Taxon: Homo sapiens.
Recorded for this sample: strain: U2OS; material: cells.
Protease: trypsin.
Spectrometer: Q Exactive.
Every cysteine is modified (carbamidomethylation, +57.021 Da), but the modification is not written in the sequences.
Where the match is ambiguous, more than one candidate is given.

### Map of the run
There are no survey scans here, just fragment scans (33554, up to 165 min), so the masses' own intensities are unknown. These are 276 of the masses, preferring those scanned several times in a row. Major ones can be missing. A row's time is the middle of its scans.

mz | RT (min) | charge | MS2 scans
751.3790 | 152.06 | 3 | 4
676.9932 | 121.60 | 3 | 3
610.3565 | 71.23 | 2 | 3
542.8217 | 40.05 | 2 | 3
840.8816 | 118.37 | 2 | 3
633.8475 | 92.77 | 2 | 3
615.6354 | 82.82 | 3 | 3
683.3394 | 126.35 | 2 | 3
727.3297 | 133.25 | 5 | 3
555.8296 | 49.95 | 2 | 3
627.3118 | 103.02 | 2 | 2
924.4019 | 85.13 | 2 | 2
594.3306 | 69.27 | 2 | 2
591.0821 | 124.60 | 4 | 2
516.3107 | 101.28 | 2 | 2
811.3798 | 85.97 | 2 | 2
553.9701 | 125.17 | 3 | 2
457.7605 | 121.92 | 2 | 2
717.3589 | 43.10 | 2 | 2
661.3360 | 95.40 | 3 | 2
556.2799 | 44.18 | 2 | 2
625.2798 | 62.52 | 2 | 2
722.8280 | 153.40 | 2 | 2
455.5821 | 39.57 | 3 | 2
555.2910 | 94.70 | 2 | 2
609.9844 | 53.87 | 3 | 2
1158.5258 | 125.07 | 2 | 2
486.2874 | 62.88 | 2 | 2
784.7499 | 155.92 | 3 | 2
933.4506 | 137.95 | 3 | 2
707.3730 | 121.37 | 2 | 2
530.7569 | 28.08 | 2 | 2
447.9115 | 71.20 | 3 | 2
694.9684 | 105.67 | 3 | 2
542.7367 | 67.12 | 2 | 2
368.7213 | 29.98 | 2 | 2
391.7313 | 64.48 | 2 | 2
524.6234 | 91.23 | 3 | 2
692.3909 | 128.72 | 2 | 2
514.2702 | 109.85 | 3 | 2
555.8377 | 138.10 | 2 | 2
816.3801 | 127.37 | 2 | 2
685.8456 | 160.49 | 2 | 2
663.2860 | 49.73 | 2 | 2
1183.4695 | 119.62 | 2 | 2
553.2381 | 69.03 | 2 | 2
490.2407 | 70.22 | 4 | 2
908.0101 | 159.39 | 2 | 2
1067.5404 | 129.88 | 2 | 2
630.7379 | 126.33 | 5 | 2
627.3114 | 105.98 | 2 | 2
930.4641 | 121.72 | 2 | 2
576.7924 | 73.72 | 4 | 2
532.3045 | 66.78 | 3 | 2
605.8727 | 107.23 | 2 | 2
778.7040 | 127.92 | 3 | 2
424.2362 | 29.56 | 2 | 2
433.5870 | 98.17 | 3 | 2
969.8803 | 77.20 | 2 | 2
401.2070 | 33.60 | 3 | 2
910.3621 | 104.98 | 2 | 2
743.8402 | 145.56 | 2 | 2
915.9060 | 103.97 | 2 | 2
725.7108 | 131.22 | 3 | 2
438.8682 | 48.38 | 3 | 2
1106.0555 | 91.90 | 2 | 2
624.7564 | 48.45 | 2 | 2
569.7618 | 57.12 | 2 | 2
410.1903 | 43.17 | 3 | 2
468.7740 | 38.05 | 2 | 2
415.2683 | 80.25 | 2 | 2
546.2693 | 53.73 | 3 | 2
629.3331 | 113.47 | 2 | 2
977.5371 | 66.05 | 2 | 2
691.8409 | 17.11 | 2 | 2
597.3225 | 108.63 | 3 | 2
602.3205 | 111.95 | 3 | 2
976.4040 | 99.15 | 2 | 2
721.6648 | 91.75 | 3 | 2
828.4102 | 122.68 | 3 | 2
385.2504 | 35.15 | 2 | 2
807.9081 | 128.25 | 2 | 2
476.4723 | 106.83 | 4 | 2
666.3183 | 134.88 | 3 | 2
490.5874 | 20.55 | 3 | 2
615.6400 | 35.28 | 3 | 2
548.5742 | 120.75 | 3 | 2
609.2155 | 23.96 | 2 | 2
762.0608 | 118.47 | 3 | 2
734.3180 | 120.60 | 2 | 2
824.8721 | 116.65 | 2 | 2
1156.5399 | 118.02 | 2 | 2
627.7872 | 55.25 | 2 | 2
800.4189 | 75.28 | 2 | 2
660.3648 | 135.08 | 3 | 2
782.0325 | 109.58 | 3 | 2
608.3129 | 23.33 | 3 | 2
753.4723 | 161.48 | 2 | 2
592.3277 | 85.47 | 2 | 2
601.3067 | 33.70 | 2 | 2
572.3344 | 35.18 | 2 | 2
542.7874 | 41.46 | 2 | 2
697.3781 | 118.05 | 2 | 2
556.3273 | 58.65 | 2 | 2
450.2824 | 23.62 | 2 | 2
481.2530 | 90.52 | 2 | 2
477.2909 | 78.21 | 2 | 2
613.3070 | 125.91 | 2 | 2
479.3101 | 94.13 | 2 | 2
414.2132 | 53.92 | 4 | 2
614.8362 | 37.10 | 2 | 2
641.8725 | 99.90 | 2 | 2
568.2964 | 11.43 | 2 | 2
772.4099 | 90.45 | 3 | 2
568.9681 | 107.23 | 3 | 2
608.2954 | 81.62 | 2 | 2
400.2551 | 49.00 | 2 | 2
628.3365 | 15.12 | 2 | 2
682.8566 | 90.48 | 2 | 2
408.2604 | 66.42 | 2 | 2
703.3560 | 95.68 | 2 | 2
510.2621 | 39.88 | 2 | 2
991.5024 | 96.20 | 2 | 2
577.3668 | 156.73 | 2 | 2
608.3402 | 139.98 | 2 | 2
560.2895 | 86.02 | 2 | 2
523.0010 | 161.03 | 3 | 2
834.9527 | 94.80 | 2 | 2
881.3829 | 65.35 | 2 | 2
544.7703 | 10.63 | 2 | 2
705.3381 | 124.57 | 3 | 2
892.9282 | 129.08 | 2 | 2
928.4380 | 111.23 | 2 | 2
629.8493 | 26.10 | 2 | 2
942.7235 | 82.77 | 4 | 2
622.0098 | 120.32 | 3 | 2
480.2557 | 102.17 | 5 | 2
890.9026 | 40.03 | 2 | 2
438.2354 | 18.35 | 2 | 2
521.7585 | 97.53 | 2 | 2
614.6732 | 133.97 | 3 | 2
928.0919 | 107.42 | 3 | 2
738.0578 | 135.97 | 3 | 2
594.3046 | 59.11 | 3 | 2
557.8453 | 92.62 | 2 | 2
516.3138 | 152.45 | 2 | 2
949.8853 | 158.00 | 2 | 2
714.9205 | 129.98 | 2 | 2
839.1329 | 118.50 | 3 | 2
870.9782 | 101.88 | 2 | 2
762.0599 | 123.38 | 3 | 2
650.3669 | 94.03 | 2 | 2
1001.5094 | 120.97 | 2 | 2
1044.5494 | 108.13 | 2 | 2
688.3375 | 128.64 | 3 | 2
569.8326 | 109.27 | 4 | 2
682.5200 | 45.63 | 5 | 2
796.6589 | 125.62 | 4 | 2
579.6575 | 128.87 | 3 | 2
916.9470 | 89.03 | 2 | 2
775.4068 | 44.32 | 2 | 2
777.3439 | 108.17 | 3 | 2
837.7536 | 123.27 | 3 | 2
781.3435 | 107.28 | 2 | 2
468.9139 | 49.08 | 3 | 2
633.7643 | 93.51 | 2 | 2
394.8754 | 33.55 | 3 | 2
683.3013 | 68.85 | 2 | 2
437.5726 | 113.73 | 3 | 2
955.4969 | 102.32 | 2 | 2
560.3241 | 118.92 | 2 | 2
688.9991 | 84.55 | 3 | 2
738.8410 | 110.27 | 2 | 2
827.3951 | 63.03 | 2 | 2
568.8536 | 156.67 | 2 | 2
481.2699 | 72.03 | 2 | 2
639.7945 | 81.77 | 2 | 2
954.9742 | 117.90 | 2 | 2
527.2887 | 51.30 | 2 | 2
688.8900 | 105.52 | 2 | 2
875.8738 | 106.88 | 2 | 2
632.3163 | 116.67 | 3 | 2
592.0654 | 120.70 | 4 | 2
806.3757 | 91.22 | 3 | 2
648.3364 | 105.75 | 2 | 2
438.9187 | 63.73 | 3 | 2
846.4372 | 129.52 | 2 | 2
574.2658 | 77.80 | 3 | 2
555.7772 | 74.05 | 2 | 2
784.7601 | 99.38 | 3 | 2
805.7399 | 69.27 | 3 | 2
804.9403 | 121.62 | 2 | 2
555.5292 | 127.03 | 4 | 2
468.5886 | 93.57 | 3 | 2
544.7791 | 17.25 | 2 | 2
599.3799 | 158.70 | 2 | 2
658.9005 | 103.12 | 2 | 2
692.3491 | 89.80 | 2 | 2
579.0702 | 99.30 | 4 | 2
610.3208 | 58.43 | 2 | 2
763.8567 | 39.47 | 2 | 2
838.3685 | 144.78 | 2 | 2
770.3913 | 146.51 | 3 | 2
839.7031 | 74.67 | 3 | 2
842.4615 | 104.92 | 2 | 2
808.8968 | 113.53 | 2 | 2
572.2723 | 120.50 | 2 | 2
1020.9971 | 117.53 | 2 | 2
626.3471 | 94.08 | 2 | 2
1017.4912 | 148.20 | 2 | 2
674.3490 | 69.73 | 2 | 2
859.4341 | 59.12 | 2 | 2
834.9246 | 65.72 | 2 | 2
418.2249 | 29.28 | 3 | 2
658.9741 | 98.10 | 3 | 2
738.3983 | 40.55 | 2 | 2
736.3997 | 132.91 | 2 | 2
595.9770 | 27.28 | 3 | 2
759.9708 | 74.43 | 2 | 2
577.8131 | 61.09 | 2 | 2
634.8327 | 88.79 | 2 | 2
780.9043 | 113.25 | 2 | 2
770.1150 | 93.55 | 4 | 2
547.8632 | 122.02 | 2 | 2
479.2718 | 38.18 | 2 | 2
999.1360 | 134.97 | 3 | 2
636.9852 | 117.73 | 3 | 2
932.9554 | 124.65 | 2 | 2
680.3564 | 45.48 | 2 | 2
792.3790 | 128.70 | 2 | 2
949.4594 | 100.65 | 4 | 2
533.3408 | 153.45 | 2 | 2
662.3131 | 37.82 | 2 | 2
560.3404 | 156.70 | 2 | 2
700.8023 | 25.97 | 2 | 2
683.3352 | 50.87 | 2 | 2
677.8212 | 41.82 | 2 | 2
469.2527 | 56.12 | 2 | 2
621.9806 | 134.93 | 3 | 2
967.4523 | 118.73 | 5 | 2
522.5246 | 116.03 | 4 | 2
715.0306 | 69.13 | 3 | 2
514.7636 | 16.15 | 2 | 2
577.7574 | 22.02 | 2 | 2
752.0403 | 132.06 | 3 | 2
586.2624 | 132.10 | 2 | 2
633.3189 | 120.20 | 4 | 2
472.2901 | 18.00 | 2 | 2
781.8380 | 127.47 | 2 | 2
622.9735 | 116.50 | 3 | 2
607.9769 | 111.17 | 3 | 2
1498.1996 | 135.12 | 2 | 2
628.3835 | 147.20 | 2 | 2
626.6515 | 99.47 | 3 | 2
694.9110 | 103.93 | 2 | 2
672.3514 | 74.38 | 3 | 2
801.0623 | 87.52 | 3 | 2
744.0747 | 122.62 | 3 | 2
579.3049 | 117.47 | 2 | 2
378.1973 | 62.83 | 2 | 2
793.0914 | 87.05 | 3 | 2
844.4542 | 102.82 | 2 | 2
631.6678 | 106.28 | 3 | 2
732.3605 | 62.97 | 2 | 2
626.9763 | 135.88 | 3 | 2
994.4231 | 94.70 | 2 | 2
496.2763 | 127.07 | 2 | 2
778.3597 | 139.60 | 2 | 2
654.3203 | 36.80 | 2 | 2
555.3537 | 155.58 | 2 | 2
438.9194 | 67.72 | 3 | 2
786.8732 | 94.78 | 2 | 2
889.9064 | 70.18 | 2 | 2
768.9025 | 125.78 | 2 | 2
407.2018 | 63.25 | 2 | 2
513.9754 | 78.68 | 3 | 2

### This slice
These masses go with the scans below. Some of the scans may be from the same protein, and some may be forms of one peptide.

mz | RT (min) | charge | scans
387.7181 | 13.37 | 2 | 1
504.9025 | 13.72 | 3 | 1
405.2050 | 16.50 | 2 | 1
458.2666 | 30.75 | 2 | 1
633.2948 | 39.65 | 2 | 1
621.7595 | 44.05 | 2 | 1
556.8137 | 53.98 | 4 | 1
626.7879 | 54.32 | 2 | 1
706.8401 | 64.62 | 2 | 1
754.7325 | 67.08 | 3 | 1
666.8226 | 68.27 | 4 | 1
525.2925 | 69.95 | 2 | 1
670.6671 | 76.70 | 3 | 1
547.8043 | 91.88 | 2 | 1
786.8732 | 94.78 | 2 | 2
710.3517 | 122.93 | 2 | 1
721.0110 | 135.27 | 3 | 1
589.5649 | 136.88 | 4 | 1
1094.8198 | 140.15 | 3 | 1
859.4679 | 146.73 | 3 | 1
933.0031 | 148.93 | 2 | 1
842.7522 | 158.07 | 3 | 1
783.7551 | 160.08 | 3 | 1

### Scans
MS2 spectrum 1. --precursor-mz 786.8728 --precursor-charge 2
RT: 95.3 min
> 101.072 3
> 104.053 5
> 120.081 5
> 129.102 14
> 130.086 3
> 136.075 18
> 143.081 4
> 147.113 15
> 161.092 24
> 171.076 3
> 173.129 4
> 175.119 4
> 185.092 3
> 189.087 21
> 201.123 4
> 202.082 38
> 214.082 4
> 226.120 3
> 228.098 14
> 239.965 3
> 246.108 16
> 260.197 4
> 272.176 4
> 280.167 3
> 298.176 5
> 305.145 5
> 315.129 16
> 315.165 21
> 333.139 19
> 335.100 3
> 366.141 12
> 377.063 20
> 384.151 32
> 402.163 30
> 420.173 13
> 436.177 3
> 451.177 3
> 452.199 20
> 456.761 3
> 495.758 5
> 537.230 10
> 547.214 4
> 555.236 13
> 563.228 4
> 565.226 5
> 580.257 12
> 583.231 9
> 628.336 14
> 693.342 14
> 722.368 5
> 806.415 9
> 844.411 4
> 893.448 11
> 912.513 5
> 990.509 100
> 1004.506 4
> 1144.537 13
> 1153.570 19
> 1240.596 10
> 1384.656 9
Possible peptides: {"ASSSPGRGGSSEPGSPR": "probable, 90%"}
Protein: Achaete-scute homolog 2 (ASCL2, Q99929)
Peak identities: y1 175.12; b3-H2O 228.10; b3 246.11; y2 272.18; a4 305.15; b4-H2O 315.13; b4 333.14; y13 1240.60

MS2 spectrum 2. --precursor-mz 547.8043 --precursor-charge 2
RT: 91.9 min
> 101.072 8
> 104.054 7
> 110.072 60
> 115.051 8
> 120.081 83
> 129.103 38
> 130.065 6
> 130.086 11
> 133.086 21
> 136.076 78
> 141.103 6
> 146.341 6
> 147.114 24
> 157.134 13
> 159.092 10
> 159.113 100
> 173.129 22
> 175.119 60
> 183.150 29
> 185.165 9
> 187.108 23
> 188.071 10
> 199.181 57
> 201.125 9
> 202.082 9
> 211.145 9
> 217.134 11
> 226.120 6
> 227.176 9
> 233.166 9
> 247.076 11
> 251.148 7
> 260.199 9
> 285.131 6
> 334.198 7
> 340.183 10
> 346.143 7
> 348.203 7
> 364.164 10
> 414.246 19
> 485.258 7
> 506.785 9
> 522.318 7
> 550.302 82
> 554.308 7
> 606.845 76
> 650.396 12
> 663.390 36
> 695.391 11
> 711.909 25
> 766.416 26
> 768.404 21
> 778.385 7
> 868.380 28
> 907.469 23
Possible peptides: unassigned

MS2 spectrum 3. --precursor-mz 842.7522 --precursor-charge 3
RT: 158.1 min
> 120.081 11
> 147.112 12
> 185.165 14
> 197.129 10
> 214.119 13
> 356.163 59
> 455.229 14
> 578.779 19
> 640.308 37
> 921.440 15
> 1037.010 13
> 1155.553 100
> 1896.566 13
Possible peptides: {"[Gln->pyro-Glu]-QMLVNAFTEQILPHFSTEGPQR": "possible, 60%"}
Protein: Quinone oxidoreductase PIG3 (TP53I3, Q53FA7), if the peptide is right
Peak identities: imm. F 120.08; int(VN) 214.12; b3 356.16; b4 455.23; b6 640.31; y8 921.44; y10 1155.55

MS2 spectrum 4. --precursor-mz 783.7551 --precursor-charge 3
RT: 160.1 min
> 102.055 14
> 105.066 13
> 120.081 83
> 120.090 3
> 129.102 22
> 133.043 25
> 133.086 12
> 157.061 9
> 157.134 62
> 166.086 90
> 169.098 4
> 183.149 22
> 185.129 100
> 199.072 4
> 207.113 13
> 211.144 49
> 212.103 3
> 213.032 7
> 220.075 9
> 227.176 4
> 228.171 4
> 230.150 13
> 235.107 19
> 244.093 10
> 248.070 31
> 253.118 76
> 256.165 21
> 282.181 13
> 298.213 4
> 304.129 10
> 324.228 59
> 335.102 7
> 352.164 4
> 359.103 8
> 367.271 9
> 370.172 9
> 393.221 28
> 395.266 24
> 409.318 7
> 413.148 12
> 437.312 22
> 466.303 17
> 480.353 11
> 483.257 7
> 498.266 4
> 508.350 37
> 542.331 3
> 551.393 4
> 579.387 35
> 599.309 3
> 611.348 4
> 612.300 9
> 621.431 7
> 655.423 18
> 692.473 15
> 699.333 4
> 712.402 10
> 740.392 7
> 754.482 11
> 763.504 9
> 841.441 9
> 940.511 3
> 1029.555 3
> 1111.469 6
Possible peptides: {"ALAPLLLAFVTKPNSALESCSF": "probable, 90%"}
Protein: Ran GTPase-activating protein 1 (RANGAP1, P46060)
Peak identities: imm. E 102.06; imm. F 120.08; imm. C(cam) 133.04; a2 157.13; y1 166.09; int(AP) 169.10; int(PL-CO) 183.15; b2 185.13; int(PL) 211.14; int(PN) 212.10; int(SC-CO) 220.08; int(LL) 227.18; a3 228.17; int(TK) 230.15; y2-H2O 235.11; int(SC) 248.07; y2 253.12; b3 256.17; int(LAP) 282.18; int(LLA) 298.21; int(PLL) 324.23; int(SCS) 335.10; int(PNSA) 370.17; int(LAPL) 395.27; y3 413.15; int(PLLL) 437.31; b5 466.30; int(PNSAL) 483.26; int(PLLLA) 508.35; a6 551.39; b6 579.39; int(PNSALE) 612.30; int(PLLLAF) 655.42; b7 692.47; b8 763.50; y10 1111.47

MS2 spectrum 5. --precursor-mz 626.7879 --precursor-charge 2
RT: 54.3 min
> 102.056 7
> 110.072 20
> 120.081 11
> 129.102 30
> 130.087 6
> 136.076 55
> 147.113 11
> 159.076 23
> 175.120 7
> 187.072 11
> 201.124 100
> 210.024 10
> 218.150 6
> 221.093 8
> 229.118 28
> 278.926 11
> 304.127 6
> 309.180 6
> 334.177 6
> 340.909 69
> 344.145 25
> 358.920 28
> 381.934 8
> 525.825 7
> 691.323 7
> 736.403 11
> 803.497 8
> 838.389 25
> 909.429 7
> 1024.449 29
Possible peptides: {"DLDAFENETAK": "confident, 99%"}
Protein: Chromodomain-helicase-DNA-binding protein 1-like (CHD1L, Q86WJ1)
Peak identities: imm. E 102.06; imm. F 120.08; y1-H2O 129.10; y1-NH3 130.09; y1 147.11; int(DA-CO) 159.08; int(DA) 187.07; a2 201.12; y2 218.15; b2 229.12; b3 344.15; y6 691.32; y7 838.39; y8 909.43; y9 1024.45

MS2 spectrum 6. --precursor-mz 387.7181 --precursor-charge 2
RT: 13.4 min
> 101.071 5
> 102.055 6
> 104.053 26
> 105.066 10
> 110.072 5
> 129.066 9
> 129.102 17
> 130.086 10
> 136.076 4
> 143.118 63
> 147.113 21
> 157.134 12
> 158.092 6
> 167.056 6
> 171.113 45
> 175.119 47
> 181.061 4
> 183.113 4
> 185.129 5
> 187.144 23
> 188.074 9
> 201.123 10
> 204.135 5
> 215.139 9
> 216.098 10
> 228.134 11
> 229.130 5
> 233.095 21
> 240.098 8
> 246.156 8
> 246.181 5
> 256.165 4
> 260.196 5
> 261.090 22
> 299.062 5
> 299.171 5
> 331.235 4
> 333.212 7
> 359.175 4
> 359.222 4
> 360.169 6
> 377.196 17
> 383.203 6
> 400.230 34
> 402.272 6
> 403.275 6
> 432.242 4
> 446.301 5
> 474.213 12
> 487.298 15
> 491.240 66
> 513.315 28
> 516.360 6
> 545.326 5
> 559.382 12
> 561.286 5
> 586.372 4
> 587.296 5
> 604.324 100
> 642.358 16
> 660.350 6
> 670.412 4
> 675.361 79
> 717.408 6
Possible peptides: {"VALNMAR": "confident, 99%"}
Protein: Lymphokine-activated killer T-cell-originated protein kinase (PBK, Q96KB5)
Peak identities: imm. M 104.05; a2 143.12; int(AL-CO) 157.13; y1-NH3 158.09; b2 171.11; y1 175.12; int(AL) 185.13; int(LN) 228.13; y2-NH3 229.13; y2 246.16; int(ALN) 299.17; int(LNM) 359.18; y3-NH3 360.17; y3 377.20; y4-NH3 474.21; y4 491.24; y5-NH3 587.30; y5 604.32; y6 675.36

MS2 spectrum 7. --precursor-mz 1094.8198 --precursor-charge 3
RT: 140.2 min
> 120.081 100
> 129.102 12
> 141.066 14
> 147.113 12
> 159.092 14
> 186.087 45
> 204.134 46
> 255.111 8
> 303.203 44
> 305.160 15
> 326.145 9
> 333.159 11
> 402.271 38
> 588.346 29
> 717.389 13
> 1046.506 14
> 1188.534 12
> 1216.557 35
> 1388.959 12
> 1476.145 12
Possible peptides: {"GGAFDGTMNGPFGHGYGEGAGEGIDDVEWVVGK": "probable, 90%"}
Protein: EH domain-containing protein 1 (EHD1, Q9H4M9)
Peak identities: imm. F 120.08; y1-H2O 129.10; y1 147.11; imm. W 159.09; b3 186.09; y2 204.13; y3 303.20; a4 305.16; b4 333.16; y4 402.27; y5 588.35; y6 717.39; y9 1046.51; y24++ 1216.56

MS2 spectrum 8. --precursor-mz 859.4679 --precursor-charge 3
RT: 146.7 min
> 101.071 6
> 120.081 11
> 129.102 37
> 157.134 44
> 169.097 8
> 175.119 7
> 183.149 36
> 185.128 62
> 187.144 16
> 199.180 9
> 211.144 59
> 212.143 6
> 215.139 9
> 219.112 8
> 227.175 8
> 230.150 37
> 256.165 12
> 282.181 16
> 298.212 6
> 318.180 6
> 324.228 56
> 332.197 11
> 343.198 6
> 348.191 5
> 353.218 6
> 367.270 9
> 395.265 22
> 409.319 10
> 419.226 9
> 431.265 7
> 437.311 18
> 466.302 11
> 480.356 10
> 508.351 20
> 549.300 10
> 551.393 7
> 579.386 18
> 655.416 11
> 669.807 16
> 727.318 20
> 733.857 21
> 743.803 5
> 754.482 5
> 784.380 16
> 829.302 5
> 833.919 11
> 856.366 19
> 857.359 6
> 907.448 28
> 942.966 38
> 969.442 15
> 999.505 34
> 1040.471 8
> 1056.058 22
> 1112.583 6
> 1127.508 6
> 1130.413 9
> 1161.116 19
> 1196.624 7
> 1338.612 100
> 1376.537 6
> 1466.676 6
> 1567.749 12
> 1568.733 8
Relative to scan 4, this peptide measures about 227.14 Da heavier. Shared peaks include scan 4's b2, b3, b5 and b6. Moved by the same mass: that scan's y10 to 1338.61 (y12 here).
Possible peptides: {"ALAPLLLAFVTKPNSALESCSFAR": "confident, 99%"}
Protein: Ran GTPase-activating protein 1 (RANGAP1, P46060)
Peak identities: imm. F 120.08; a2 157.13; int(AP) 169.10; y1 175.12; int(PL-CO) 183.15; b2 185.13; int(LL-CO) 199.18; int(PL) 211.14; int(AF) 219.11; int(LL) 227.18; int(TK) 230.15; b3 256.17; int(LAP) 282.18; int(LLA) 298.21; int(AFV) 318.18; int(PLL) 324.23; int(LAF) 332.20; int(FVT) 348.19; b4 353.22; int(LAPL) 395.27; int(AFVT) 419.23; int(LAFV) 431.27; int(PLLL) 437.31; b5 466.30; int(PLLLA) 508.35; a6 551.39; b6 579.39; int(PLLLAF) 655.42; y12++ 669.81; y6 727.32; y13++ 733.86; y14++ 784.38; y15++ 833.92; y7 856.37; y16++ 907.45; y17++ 942.97; y8 969.44; y18++ 999.51; y9 1040.47; y19++ 1056.06; y20++ 1112.58; y10 1127.51; y21++ 1161.12; y22++ 1196.62; y12 1338.61; y14 1567.75

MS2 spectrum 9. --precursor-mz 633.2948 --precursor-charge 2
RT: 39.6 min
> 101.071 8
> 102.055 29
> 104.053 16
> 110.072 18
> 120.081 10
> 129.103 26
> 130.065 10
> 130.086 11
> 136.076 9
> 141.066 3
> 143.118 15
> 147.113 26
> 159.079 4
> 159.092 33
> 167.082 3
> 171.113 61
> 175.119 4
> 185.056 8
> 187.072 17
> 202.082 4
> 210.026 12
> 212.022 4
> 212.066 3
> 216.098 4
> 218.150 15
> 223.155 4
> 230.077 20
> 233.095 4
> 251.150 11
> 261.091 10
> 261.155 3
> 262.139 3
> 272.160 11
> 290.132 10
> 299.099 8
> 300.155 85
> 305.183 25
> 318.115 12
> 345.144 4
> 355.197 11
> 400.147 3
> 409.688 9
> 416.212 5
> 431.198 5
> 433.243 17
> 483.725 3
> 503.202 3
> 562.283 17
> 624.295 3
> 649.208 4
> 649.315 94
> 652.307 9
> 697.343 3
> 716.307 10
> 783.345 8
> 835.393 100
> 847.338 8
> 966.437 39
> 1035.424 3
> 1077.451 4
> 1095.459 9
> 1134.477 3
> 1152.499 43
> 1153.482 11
Possible peptides: {"LGEMWSEQSAK": "confident, 99%"}
Protein: High mobility group protein B2 (HMGB2, P26583)
Peak identities: imm. Q 101.07; imm. E 102.06; imm. M 104.05; y1-H2O 129.10; y1-NH3 130.09; a2 143.12; y1 147.11; imm. W 159.09; b2 171.11; int(GE) 187.07; int(QS) 216.10; y2 218.15; int(EM-CO) 233.10; int(EM) 261.09; a3 272.16; b3 300.16; y3 305.18; int(GEM) 318.12; int(SEQ) 345.14; y7-NH3++ 409.69; y4-NH3 416.21; b4 431.20; y4 433.24; y8++ 483.73; y5 562.28; prec-H2O++ 624.30; y6 649.32; y7 835.39; y8 966.44; y10-H2O 1134.48; y10 1152.50

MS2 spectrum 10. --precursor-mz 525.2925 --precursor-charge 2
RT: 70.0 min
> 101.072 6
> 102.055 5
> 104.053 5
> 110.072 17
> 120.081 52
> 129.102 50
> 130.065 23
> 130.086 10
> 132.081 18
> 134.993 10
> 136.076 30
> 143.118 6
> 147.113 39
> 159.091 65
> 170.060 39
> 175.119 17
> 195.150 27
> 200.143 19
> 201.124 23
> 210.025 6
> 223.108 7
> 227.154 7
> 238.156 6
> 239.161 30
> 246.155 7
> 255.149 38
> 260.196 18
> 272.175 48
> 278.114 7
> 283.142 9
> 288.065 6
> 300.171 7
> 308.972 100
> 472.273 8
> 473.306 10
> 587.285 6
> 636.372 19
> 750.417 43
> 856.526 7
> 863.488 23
Possible peptides: {"WLNYGGVIK": "confident, 99%"}
Protein: DNA primase small subunit (PRIM1, P49642)
Peak identities: y1-H2O 129.10; y1-NH3 130.09; imm. Y 136.08; y1 147.11; imm. W 159.09; y2 260.20; a2 272.18; int(YGG) 278.11; b2 300.17; y5 473.31; y6 636.37; y7 750.42; y8 863.49

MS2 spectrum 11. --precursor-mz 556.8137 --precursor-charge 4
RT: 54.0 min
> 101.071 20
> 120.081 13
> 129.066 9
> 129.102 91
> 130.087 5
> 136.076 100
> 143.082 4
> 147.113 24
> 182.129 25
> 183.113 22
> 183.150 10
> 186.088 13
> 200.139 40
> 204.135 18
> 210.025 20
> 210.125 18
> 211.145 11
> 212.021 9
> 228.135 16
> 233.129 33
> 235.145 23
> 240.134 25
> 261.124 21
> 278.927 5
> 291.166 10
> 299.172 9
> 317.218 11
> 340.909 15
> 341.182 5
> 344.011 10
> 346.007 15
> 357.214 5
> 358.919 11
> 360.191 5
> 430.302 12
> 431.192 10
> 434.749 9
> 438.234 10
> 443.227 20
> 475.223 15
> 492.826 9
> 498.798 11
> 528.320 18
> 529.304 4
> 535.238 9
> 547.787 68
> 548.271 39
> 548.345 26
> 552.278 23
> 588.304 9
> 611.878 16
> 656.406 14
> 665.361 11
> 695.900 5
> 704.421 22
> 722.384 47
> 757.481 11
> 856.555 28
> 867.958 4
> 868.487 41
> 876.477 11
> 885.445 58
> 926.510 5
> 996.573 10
Possible peptides: {"IPYVDTQGQLIKPDKPNGIK": "confident, 99%"}
Protein: UDP-N-acetylhexosamine pyrophosphorylase (UAP1, Q16222)
Peak identities: imm. Q 101.07; y1-H2O 129.10; y1-NH3 130.09; imm. Y 136.08; y1 147.11; a2 183.15; b2 211.15; int(GQL) 299.17; y3 317.22; int(KPD) 341.18; int(PYV) 360.19; y8++ 434.75; int(PDKP) 438.23; int(PYVD) 475.22; y9++ 498.80; y5 528.32; int(PDKPN) 552.28; b5 588.30; y11++ 611.88; y6 656.41; y13-NH3++ 695.90; y13++ 704.42; y16-NH3++ 867.96; y8 868.49; y16++ 876.48; y9 996.57

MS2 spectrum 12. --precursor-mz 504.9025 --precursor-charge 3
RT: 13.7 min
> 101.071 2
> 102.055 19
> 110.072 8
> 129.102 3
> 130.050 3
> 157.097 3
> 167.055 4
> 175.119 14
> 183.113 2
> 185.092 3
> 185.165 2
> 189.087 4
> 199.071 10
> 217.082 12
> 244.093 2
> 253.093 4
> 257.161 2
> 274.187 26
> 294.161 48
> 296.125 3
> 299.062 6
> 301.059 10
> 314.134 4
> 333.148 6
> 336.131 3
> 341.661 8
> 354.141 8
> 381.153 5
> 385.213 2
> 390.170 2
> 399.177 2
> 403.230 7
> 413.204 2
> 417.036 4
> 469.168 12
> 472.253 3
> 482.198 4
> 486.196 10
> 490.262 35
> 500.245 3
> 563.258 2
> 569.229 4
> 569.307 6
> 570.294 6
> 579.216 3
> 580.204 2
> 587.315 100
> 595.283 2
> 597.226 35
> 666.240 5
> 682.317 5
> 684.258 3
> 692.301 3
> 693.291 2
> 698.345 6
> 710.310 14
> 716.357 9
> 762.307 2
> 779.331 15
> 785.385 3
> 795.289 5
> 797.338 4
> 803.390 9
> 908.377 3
Possible peptides: {"DTHDQLSEPSEVR": "confident, 99%"}
Protein: Plectin (PLEC, Q15149)
Peak identities: imm. Q 101.07; imm. E 102.06; imm. H 110.07; int(PS-CO) 157.10; y1 175.12; int(PS) 185.09; a2 189.09; b2-H2O 199.07; b2 217.08; int(DQ) 244.09; int(HD) 253.09; y2-NH3 257.16; y2 274.19; y5++ 294.16; int(SEP-H2O) 296.13; int(SEP) 314.13; b3-H2O 336.13; b3 354.14; int(HDQ) 381.15; b7-H2O++ 390.17; b7++ 399.18; y3 403.23; int(PSEV) 413.20; b4 469.17; y4-H2O 472.25; int(THDQ) 482.20; y4 490.26; a5 569.23; y5-H2O 569.31; y5-NH3 570.29; b5-H2O 579.22; b5-NH3 580.20; y5 587.32; b5 597.23; a6 682.32; b6-H2O 692.30; b6-NH3 693.29; y6-H2O 698.35; b6 710.31; y6 716.36; b7-H2O 779.33; y7-H2O 785.39; b7 797.34; y7 803.39; b8-H2O 908.38

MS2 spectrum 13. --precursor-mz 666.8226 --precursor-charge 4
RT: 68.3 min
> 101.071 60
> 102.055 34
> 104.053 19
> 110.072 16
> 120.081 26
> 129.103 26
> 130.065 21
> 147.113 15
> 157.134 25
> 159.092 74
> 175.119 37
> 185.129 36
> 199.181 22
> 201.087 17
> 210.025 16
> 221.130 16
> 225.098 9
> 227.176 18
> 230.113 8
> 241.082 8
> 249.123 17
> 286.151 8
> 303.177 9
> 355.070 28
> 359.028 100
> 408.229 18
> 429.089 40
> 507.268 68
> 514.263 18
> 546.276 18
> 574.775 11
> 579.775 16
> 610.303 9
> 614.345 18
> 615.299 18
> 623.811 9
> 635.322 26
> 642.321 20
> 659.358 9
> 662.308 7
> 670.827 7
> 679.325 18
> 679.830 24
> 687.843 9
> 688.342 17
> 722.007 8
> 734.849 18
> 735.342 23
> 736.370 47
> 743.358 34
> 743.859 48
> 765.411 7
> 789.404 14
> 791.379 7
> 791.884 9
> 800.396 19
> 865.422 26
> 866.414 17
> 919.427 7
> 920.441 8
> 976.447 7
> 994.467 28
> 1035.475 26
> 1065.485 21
Possible peptides: {"RLQEDKEQMAQQ[Deamidated]LAEETQGFQR": "possible, 50%", "RLQEDKEQMAQ[Deamidated]QLAEETQGFQR": "possible, 45%"}
Positional isomers that this scan does not fully resolve.
Protein: Plectin (PLEC, Q15149)
Peak identities for the first candidate: imm. Q 101.07; imm. E 102.06; imm. M 104.05; imm. F 120.08; y1 175.12; y2-NH3 286.15; y2 303.18; y4 507.27; b8++ 514.26; b9++ 579.78; b10++ 615.30; y5 635.32; b5 642.32; prec-H2O++++ 662.31; b11-NH3++ 670.83; b11++ 679.33; b11++ M+1 679.83; b12-H2O++ 734.85; b12-NH3++ 735.34; y6 736.37; b12++ 743.86; b13-H2O++ 791.38; b13-NH3++ 791.88; b13++ 800.40; y7 865.42; y8-H2O 976.45; y8 994.47; y9 1065.49

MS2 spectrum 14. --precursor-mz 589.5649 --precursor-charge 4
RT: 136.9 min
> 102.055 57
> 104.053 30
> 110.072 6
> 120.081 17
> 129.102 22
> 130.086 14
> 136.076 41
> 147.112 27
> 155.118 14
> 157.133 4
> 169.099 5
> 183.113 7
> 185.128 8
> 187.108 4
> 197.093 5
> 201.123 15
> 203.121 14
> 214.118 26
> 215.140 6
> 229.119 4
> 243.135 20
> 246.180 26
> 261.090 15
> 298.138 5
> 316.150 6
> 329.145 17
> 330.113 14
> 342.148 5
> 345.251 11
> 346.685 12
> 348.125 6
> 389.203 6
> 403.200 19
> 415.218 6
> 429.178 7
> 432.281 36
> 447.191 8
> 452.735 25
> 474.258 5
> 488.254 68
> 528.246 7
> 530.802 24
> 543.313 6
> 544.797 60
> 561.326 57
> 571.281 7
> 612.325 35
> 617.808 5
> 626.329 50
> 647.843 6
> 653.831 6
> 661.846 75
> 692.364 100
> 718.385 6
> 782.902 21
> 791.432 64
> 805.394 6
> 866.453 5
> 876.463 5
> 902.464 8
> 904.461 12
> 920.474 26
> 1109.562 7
Possible peptides: {"VNDKNPHVALYALEVMESVVK": "confident, 99%"}
Protein: Hepatocyte growth factor-regulated tyrosine kinase substrate (HGS, O14964)
Peak identities: imm. E 102.06; imm. M 104.05; imm. H 110.07; y1-H2O 129.10; y1-NH3 130.09; imm. Y 136.08; y1 147.11; int(AL-CO) 157.13; int(SV-H2O) 169.10; int(AL) 185.13; int(SV) 187.11; b2-NH3 197.09; int(EV-CO) 201.12; b2 214.12; int(LE-CO) 215.14; int(EV) 229.12; int(LE) 243.14; y2 246.18; int(ME) 261.09; int(ESV-H2O) 298.14; int(ESV) 316.15; b3 329.15; y3 345.25; y6++ 346.69; b7++ 403.20; int(ESVV) 415.22; y4 432.28; int(VMES) 447.19; b8++ 452.74; b9++ 488.25; y5-H2O 543.31; b10++ 544.80; y5 561.33; b5 571.28; b11-NH3++ 617.81; b11++ 626.33; b12++ 661.85; y6 692.36; b13++ 718.39; b14++ 782.90; y7 791.43; b7 805.39; a8 876.46; y8-H2O 902.46; b8 904.46; y8 920.47

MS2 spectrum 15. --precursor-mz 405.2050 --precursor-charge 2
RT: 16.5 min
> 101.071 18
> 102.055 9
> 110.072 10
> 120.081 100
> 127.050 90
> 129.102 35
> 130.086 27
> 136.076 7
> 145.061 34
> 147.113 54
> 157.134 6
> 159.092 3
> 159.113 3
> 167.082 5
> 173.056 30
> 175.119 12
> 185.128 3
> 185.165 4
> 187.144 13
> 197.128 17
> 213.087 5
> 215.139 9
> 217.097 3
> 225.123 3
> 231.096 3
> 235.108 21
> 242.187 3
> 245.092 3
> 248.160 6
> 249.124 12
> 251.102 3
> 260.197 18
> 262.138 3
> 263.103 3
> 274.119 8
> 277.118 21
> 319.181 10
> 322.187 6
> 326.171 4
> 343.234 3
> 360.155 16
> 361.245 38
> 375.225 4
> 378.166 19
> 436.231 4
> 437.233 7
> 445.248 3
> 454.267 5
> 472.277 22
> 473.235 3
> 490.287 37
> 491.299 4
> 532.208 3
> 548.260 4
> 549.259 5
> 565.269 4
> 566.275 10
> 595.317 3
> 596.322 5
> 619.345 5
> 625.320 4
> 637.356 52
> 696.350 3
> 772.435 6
Possible peptides: {"GDFETIK": "confident, 99%"}
Protein: Lymphokine-activated killer T-cell-originated protein kinase (PBK, Q96KB5)
Peak identities: imm. E 102.06; imm. F 120.08; y1-H2O 129.10; y1-NH3 130.09; a2 145.06; y1 147.11; b2 173.06; int(TI-CO) 187.14; int(TI-H2O) 197.13; int(ET-H2O) 213.09; int(TI) 215.14; int(ET) 231.10; int(DF-CO) 235.11; y2-H2O 242.19; int(FE-CO) 249.12; y2 260.20; int(DF) 263.10; int(FE) 277.12; y5++ 319.18; y3-H2O 343.23; int(FET-H2O) 360.16; y3 361.25; int(FET) 378.17; y4-H2O 472.28; y4 490.29; b5-H2O 532.21; y5-H2O 619.35; y5 637.36

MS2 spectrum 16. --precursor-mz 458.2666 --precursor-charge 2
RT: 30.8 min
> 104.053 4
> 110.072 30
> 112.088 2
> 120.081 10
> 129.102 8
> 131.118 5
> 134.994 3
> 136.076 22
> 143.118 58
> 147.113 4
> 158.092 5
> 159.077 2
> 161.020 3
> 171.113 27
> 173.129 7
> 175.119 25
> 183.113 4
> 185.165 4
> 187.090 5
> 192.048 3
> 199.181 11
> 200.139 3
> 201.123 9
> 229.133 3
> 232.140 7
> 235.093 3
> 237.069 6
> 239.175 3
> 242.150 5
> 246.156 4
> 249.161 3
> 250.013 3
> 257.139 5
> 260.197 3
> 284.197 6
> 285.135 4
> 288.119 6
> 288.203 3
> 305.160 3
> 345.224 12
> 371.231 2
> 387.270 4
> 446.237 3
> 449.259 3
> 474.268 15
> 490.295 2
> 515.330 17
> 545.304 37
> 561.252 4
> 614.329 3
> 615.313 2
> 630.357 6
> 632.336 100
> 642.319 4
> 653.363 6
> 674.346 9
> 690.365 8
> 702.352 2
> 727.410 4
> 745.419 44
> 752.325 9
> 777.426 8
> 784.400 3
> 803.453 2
Possible peptides: {"GLLSAEVAR": "confident, 99%"}
Protein: Plectin (PLEC, Q15149)
Peak identities: imm. R-NH3 112.09; a2 143.12; y1-NH3 158.09; int(SA) 159.08; b2 171.11; int(LS-CO) 173.13; y1 175.12; int(LS-H2O) 183.11; int(LS) 201.12; y2 246.16; b3 284.20; int(SAE) 288.12; y3 345.22; b4 371.23; prec-H2O++ 449.26; y4 474.27; y5 545.30; y6-H2O 614.33; y6-NH3 615.31; y6 632.34; y7-H2O 727.41; y7 745.42

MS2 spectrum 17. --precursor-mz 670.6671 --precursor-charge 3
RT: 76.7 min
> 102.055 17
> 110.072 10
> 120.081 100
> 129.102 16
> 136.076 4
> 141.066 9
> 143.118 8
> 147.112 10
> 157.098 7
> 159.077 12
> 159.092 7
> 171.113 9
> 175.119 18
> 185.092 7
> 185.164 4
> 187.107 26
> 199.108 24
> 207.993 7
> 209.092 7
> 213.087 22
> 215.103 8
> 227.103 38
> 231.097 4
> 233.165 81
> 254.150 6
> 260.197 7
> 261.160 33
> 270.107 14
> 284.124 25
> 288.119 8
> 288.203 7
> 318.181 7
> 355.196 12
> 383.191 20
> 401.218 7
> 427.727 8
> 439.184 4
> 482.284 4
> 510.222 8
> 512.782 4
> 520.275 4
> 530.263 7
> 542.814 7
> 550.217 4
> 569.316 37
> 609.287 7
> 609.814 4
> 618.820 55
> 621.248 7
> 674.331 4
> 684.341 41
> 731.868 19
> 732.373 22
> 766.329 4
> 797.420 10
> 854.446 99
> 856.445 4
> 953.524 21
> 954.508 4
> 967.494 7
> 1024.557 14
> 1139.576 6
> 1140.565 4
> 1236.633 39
Possible peptides: {"FLGTEPEPDAVGLDSGHIR": "confident, 99%"}
Protein: Thiosulfate sulfurtransferase (TST, Q16762)
Peak identities: imm. E 102.06; imm. H 110.07; imm. F 120.08; int(VG-CO) 129.10; int(GT-H2O) 141.07; int(LG-CO) 143.12; int(VG) 157.10; int(GT) 159.08; int(LG) 171.11; y1 175.12; int(PD-CO) 185.09; int(EP-CO) 199.11; int(EP-H2O) 209.09; int(PD) 213.09; int(EP) 227.10; int(TE) 231.10; a2 233.17; b2 261.16; int(GTE-H2O) 270.11; int(PDA) 284.12; int(GTE) 288.12; y2 288.20; b3 318.18; int(PDAV) 383.19; b4-H2O 401.22; y8++ 427.73; int(PEPD) 439.18; y4 482.28; int(PEPDA) 510.22; y10++ 512.78; b5-H2O 530.26; y5 569.32; int(PEPDAV) 609.29; y12-H2O++ 609.81; y12++ 618.82; y13-H2O++ 674.33; y6 684.34; y14++ 731.87; y14++ M+1 732.37; y7 797.42; y8 854.45; y9 953.52; y10 1024.56; y11 1139.58; y12 1236.63

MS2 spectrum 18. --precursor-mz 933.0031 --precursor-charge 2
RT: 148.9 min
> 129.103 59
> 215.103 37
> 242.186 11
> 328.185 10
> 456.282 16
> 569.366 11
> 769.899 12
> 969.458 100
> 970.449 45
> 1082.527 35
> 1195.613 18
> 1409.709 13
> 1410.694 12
Possible peptides: {"DVLKDVLLPWYNAYR": "probable, 90%"}
Protein: Isoleucine--tRNA ligase, cytoplasmic (IARS1, P41252)
Peak identities: b2 215.10; int(LK) 242.19; b3 328.19; b4 456.28; y7 969.46; y8 1082.53; y9 1195.61; y11 1409.71

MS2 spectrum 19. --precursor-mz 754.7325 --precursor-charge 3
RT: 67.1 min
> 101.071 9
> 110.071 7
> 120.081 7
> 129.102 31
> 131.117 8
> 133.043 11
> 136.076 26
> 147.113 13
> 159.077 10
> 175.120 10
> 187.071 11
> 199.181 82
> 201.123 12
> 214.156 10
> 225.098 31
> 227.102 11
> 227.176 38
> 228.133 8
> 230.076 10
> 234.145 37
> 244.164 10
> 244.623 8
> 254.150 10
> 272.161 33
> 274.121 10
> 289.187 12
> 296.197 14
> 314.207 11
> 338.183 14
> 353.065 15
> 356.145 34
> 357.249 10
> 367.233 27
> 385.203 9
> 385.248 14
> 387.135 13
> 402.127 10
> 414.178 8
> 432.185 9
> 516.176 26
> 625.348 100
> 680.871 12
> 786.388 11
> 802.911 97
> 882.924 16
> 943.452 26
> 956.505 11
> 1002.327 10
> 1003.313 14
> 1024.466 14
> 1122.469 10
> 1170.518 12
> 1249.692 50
Possible peptides: {"LLSALCPEEPPVHSSAQIVSK": "probable, 90%"}
Protein: Translation initiation factor eIF2B subunit gamma (EIF2B3, Q9NR50)
Peak identities: imm. Q 101.07; imm. H 110.07; y1-H2O 129.10; imm. C(cam) 133.04; y1 147.11; int(SA) 159.08; a2 199.18; int(LS) 201.12; int(HS) 225.10; int(PE) 227.10; b2 227.18; y2 234.15; int(LSA-H2O) 254.15; int(LSA) 272.16; int(LC) 274.12; b3-H2O 296.20; b3 314.21; int(PEE) 356.15; a4 357.25; b4-H2O 367.23; b4 385.25; int(CPE) 387.14; int(CPEE) 516.18; y12++ 625.35; y13-H2O++ 680.87; y15++ 802.91; y16++ 882.92; y9 956.51; y12 1249.69

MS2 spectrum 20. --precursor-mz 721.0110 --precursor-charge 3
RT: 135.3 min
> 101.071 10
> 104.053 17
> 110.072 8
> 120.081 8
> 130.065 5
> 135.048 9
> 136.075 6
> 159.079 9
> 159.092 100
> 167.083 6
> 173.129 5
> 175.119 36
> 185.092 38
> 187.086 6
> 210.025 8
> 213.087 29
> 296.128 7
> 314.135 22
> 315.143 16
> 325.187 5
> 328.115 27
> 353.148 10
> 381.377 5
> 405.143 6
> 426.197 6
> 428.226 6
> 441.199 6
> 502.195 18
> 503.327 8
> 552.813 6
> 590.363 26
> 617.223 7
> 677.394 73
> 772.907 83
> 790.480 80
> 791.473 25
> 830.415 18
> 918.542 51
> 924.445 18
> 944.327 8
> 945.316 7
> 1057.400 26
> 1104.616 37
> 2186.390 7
Possible peptides: {"DPTGMDPDDIWQLSSSLKR": "confident, 99%"}
Protein: Signal peptidase complex subunit 2 (SPCS2, Q15005)
Peak identities: imm. Q 101.07; imm. M 104.05; imm. W 159.09; y1 175.12; a2 185.09; b2 213.09; b3-H2O 296.13; b3 314.14; int(WQ) 315.14; int(DPD) 328.12; b4-H2O 353.15; int(TGMD) 405.14; int(IWQ) 428.23; int(PDDI) 441.20; b5 502.20; y4 503.33; y9++ 552.81; y5 590.36; b6 617.22; y6 677.39; y13++ 772.91; y7 790.48; y14++ 830.42; y8 918.54; y16++ 924.45; b9 944.33; b10 1057.40; y9 1104.62

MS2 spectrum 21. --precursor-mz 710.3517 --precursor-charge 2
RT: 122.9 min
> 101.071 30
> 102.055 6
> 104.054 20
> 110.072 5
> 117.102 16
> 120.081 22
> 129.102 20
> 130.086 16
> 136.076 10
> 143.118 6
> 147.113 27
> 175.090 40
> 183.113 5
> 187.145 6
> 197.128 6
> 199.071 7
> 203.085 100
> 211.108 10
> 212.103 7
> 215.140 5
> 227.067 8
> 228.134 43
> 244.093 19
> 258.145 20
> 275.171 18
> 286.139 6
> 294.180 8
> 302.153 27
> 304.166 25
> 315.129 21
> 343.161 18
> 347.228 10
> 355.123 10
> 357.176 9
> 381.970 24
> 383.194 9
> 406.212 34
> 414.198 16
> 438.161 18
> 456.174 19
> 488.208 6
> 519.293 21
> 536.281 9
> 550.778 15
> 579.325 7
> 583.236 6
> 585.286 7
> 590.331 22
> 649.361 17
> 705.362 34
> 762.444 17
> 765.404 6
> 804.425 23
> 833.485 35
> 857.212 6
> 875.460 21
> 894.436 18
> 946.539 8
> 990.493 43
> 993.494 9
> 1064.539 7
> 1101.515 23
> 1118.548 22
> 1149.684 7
Possible peptides: {"MAVQDAVDALMQK": "confident, 99%"}
Protein: Ran GTPase-activating protein 1 (RANGAP1, P46060)
Peak identities: imm. Q 101.07; imm. M 104.05; y1-H2O 129.10; y1-NH3 130.09; y1 147.11; a2 175.09; b2 203.09; int(VQ) 228.13; int(QD) 244.09; y2-NH3 258.15; y2 275.17; int(DAV) 286.14; b3 302.15; int(QDA) 315.13; int(VQD) 343.16; int(AVDA) 357.18; y3 406.21; int(AVQD) 414.20; y4 519.29; y10-H2O++ 550.78; y5 590.33; y6 705.36; y7 804.43; y8 875.46; y9 990.49; y10-NH3 1101.52; y10 1118.55

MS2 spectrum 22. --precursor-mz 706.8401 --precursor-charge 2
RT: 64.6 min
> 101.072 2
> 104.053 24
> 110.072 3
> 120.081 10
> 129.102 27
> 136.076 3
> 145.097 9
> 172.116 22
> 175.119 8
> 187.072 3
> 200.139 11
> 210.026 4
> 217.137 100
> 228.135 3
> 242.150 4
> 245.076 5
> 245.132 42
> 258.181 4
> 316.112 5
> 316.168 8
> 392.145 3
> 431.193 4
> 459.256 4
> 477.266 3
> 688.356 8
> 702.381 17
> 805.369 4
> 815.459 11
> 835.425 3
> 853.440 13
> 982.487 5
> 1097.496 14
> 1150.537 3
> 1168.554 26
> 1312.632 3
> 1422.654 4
Possible peptides: not identified

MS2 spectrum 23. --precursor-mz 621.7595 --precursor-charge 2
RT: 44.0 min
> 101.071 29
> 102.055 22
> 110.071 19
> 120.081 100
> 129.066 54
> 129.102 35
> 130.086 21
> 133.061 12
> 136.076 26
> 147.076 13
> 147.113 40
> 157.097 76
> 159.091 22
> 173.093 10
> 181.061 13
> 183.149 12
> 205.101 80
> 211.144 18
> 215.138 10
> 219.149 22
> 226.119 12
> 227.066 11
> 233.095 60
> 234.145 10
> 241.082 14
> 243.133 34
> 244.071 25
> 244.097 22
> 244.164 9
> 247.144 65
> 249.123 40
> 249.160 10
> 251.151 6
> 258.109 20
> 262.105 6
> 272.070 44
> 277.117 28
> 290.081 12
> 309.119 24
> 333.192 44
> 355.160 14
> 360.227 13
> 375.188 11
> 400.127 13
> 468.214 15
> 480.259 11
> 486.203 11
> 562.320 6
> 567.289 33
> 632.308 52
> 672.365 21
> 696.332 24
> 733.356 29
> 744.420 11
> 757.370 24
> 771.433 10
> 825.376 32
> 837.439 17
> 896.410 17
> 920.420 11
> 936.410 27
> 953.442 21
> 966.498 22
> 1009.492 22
Possible peptides: {"ECQEESFWK": "confident, 99%"}
Protein: OCIA domain-containing protein 2 (OCIAD2, Q56VL3)
Peak identities: imm. Q 101.07; a1 102.06; imm. F 120.08; y1-H2O 129.10; y1-NH3 130.09; y1 147.11; imm. W 159.09; b2-H2O 272.07; b2 290.08; y2 333.19; b3-H2O 400.13; y7-H2O++ 468.21; y3 480.26; y4 567.29; y5 696.33; y6 825.38; y7-NH3 936.41; y7 953.44

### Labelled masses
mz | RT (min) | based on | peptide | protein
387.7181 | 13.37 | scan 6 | VALNMAR | PBK
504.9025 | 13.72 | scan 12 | DTHDQLSEPSEVR | PLEC
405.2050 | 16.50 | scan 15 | GDFETIK | PBK
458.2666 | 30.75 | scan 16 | GLLSAEVAR | PLEC
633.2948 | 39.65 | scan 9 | LGEMWSEQSAK | HMGB2
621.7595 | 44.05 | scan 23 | ECQEESFWK | OCIAD2
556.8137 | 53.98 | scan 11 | IPYVDTQGQLIKPDKPNGIK | UAP1
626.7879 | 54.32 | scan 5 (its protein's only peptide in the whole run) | DLDAFENETAK | CHD1L (rests on one peptide)
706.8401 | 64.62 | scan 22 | no label | -
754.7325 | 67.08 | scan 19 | LLSALCPEEPPVHSSAQIVSK | EIF2B3
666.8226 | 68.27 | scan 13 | RLQEDKEQMAQQ[Deamidated]LAEETQGFQR (site uncertain) | PLEC
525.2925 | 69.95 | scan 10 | WLNYGGVIK | PRIM1
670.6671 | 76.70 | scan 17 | FLGTEPEPDAVGLDSGHIR | TST
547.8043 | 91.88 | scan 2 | no label | -
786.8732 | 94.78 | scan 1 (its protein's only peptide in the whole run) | ASSSPGRGGSSEPGSPR | ASCL2 (rests on one peptide)
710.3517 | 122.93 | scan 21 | MAVQDAVDALMQK | RANGAP1
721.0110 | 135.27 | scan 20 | DPTGMDPDDIWQLSSSLKR | SPCS2
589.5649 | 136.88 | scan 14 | VNDKNPHVALYALEVMESVVK | HGS
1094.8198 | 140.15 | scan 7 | GGAFDGTMNGPFGHGYGEGAGEGIDDVEWVVGK | EHD1
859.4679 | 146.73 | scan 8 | ALAPLLLAFVTKPNSALESCSFAR | RANGAP1
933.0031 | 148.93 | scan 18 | DVLKDVLLPWYNAYR | IARS1
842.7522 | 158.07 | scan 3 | [Gln->pyro-Glu]-QMLVNAFTEQILPHFSTEGPQR (uncertain) | TP53I3, if the peptide is right
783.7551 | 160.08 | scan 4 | ALAPLLLAFVTKPNSALESCSF | RANGAP1

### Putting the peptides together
- Scans 4, 8 and 21: 3 peptides of Ran GTPase-activating protein 1 (RANGAP1, P46060). These scans cover residues 488-500 and 554-577 of its 587 residues.
- Scans 6 and 15: 2 peptides of Lymphokine-activated killer T-cell-originated protein kinase (PBK, Q96KB5). These scans cover residues 146-152 and 177-183 of its 322 residues.
- Scans 12, 13 and 16: 3 peptides of Plectin (PLEC, Q15149). These scans cover residues 2482-2503, 3850-3858 and 3969-3981 of its 4684 residues.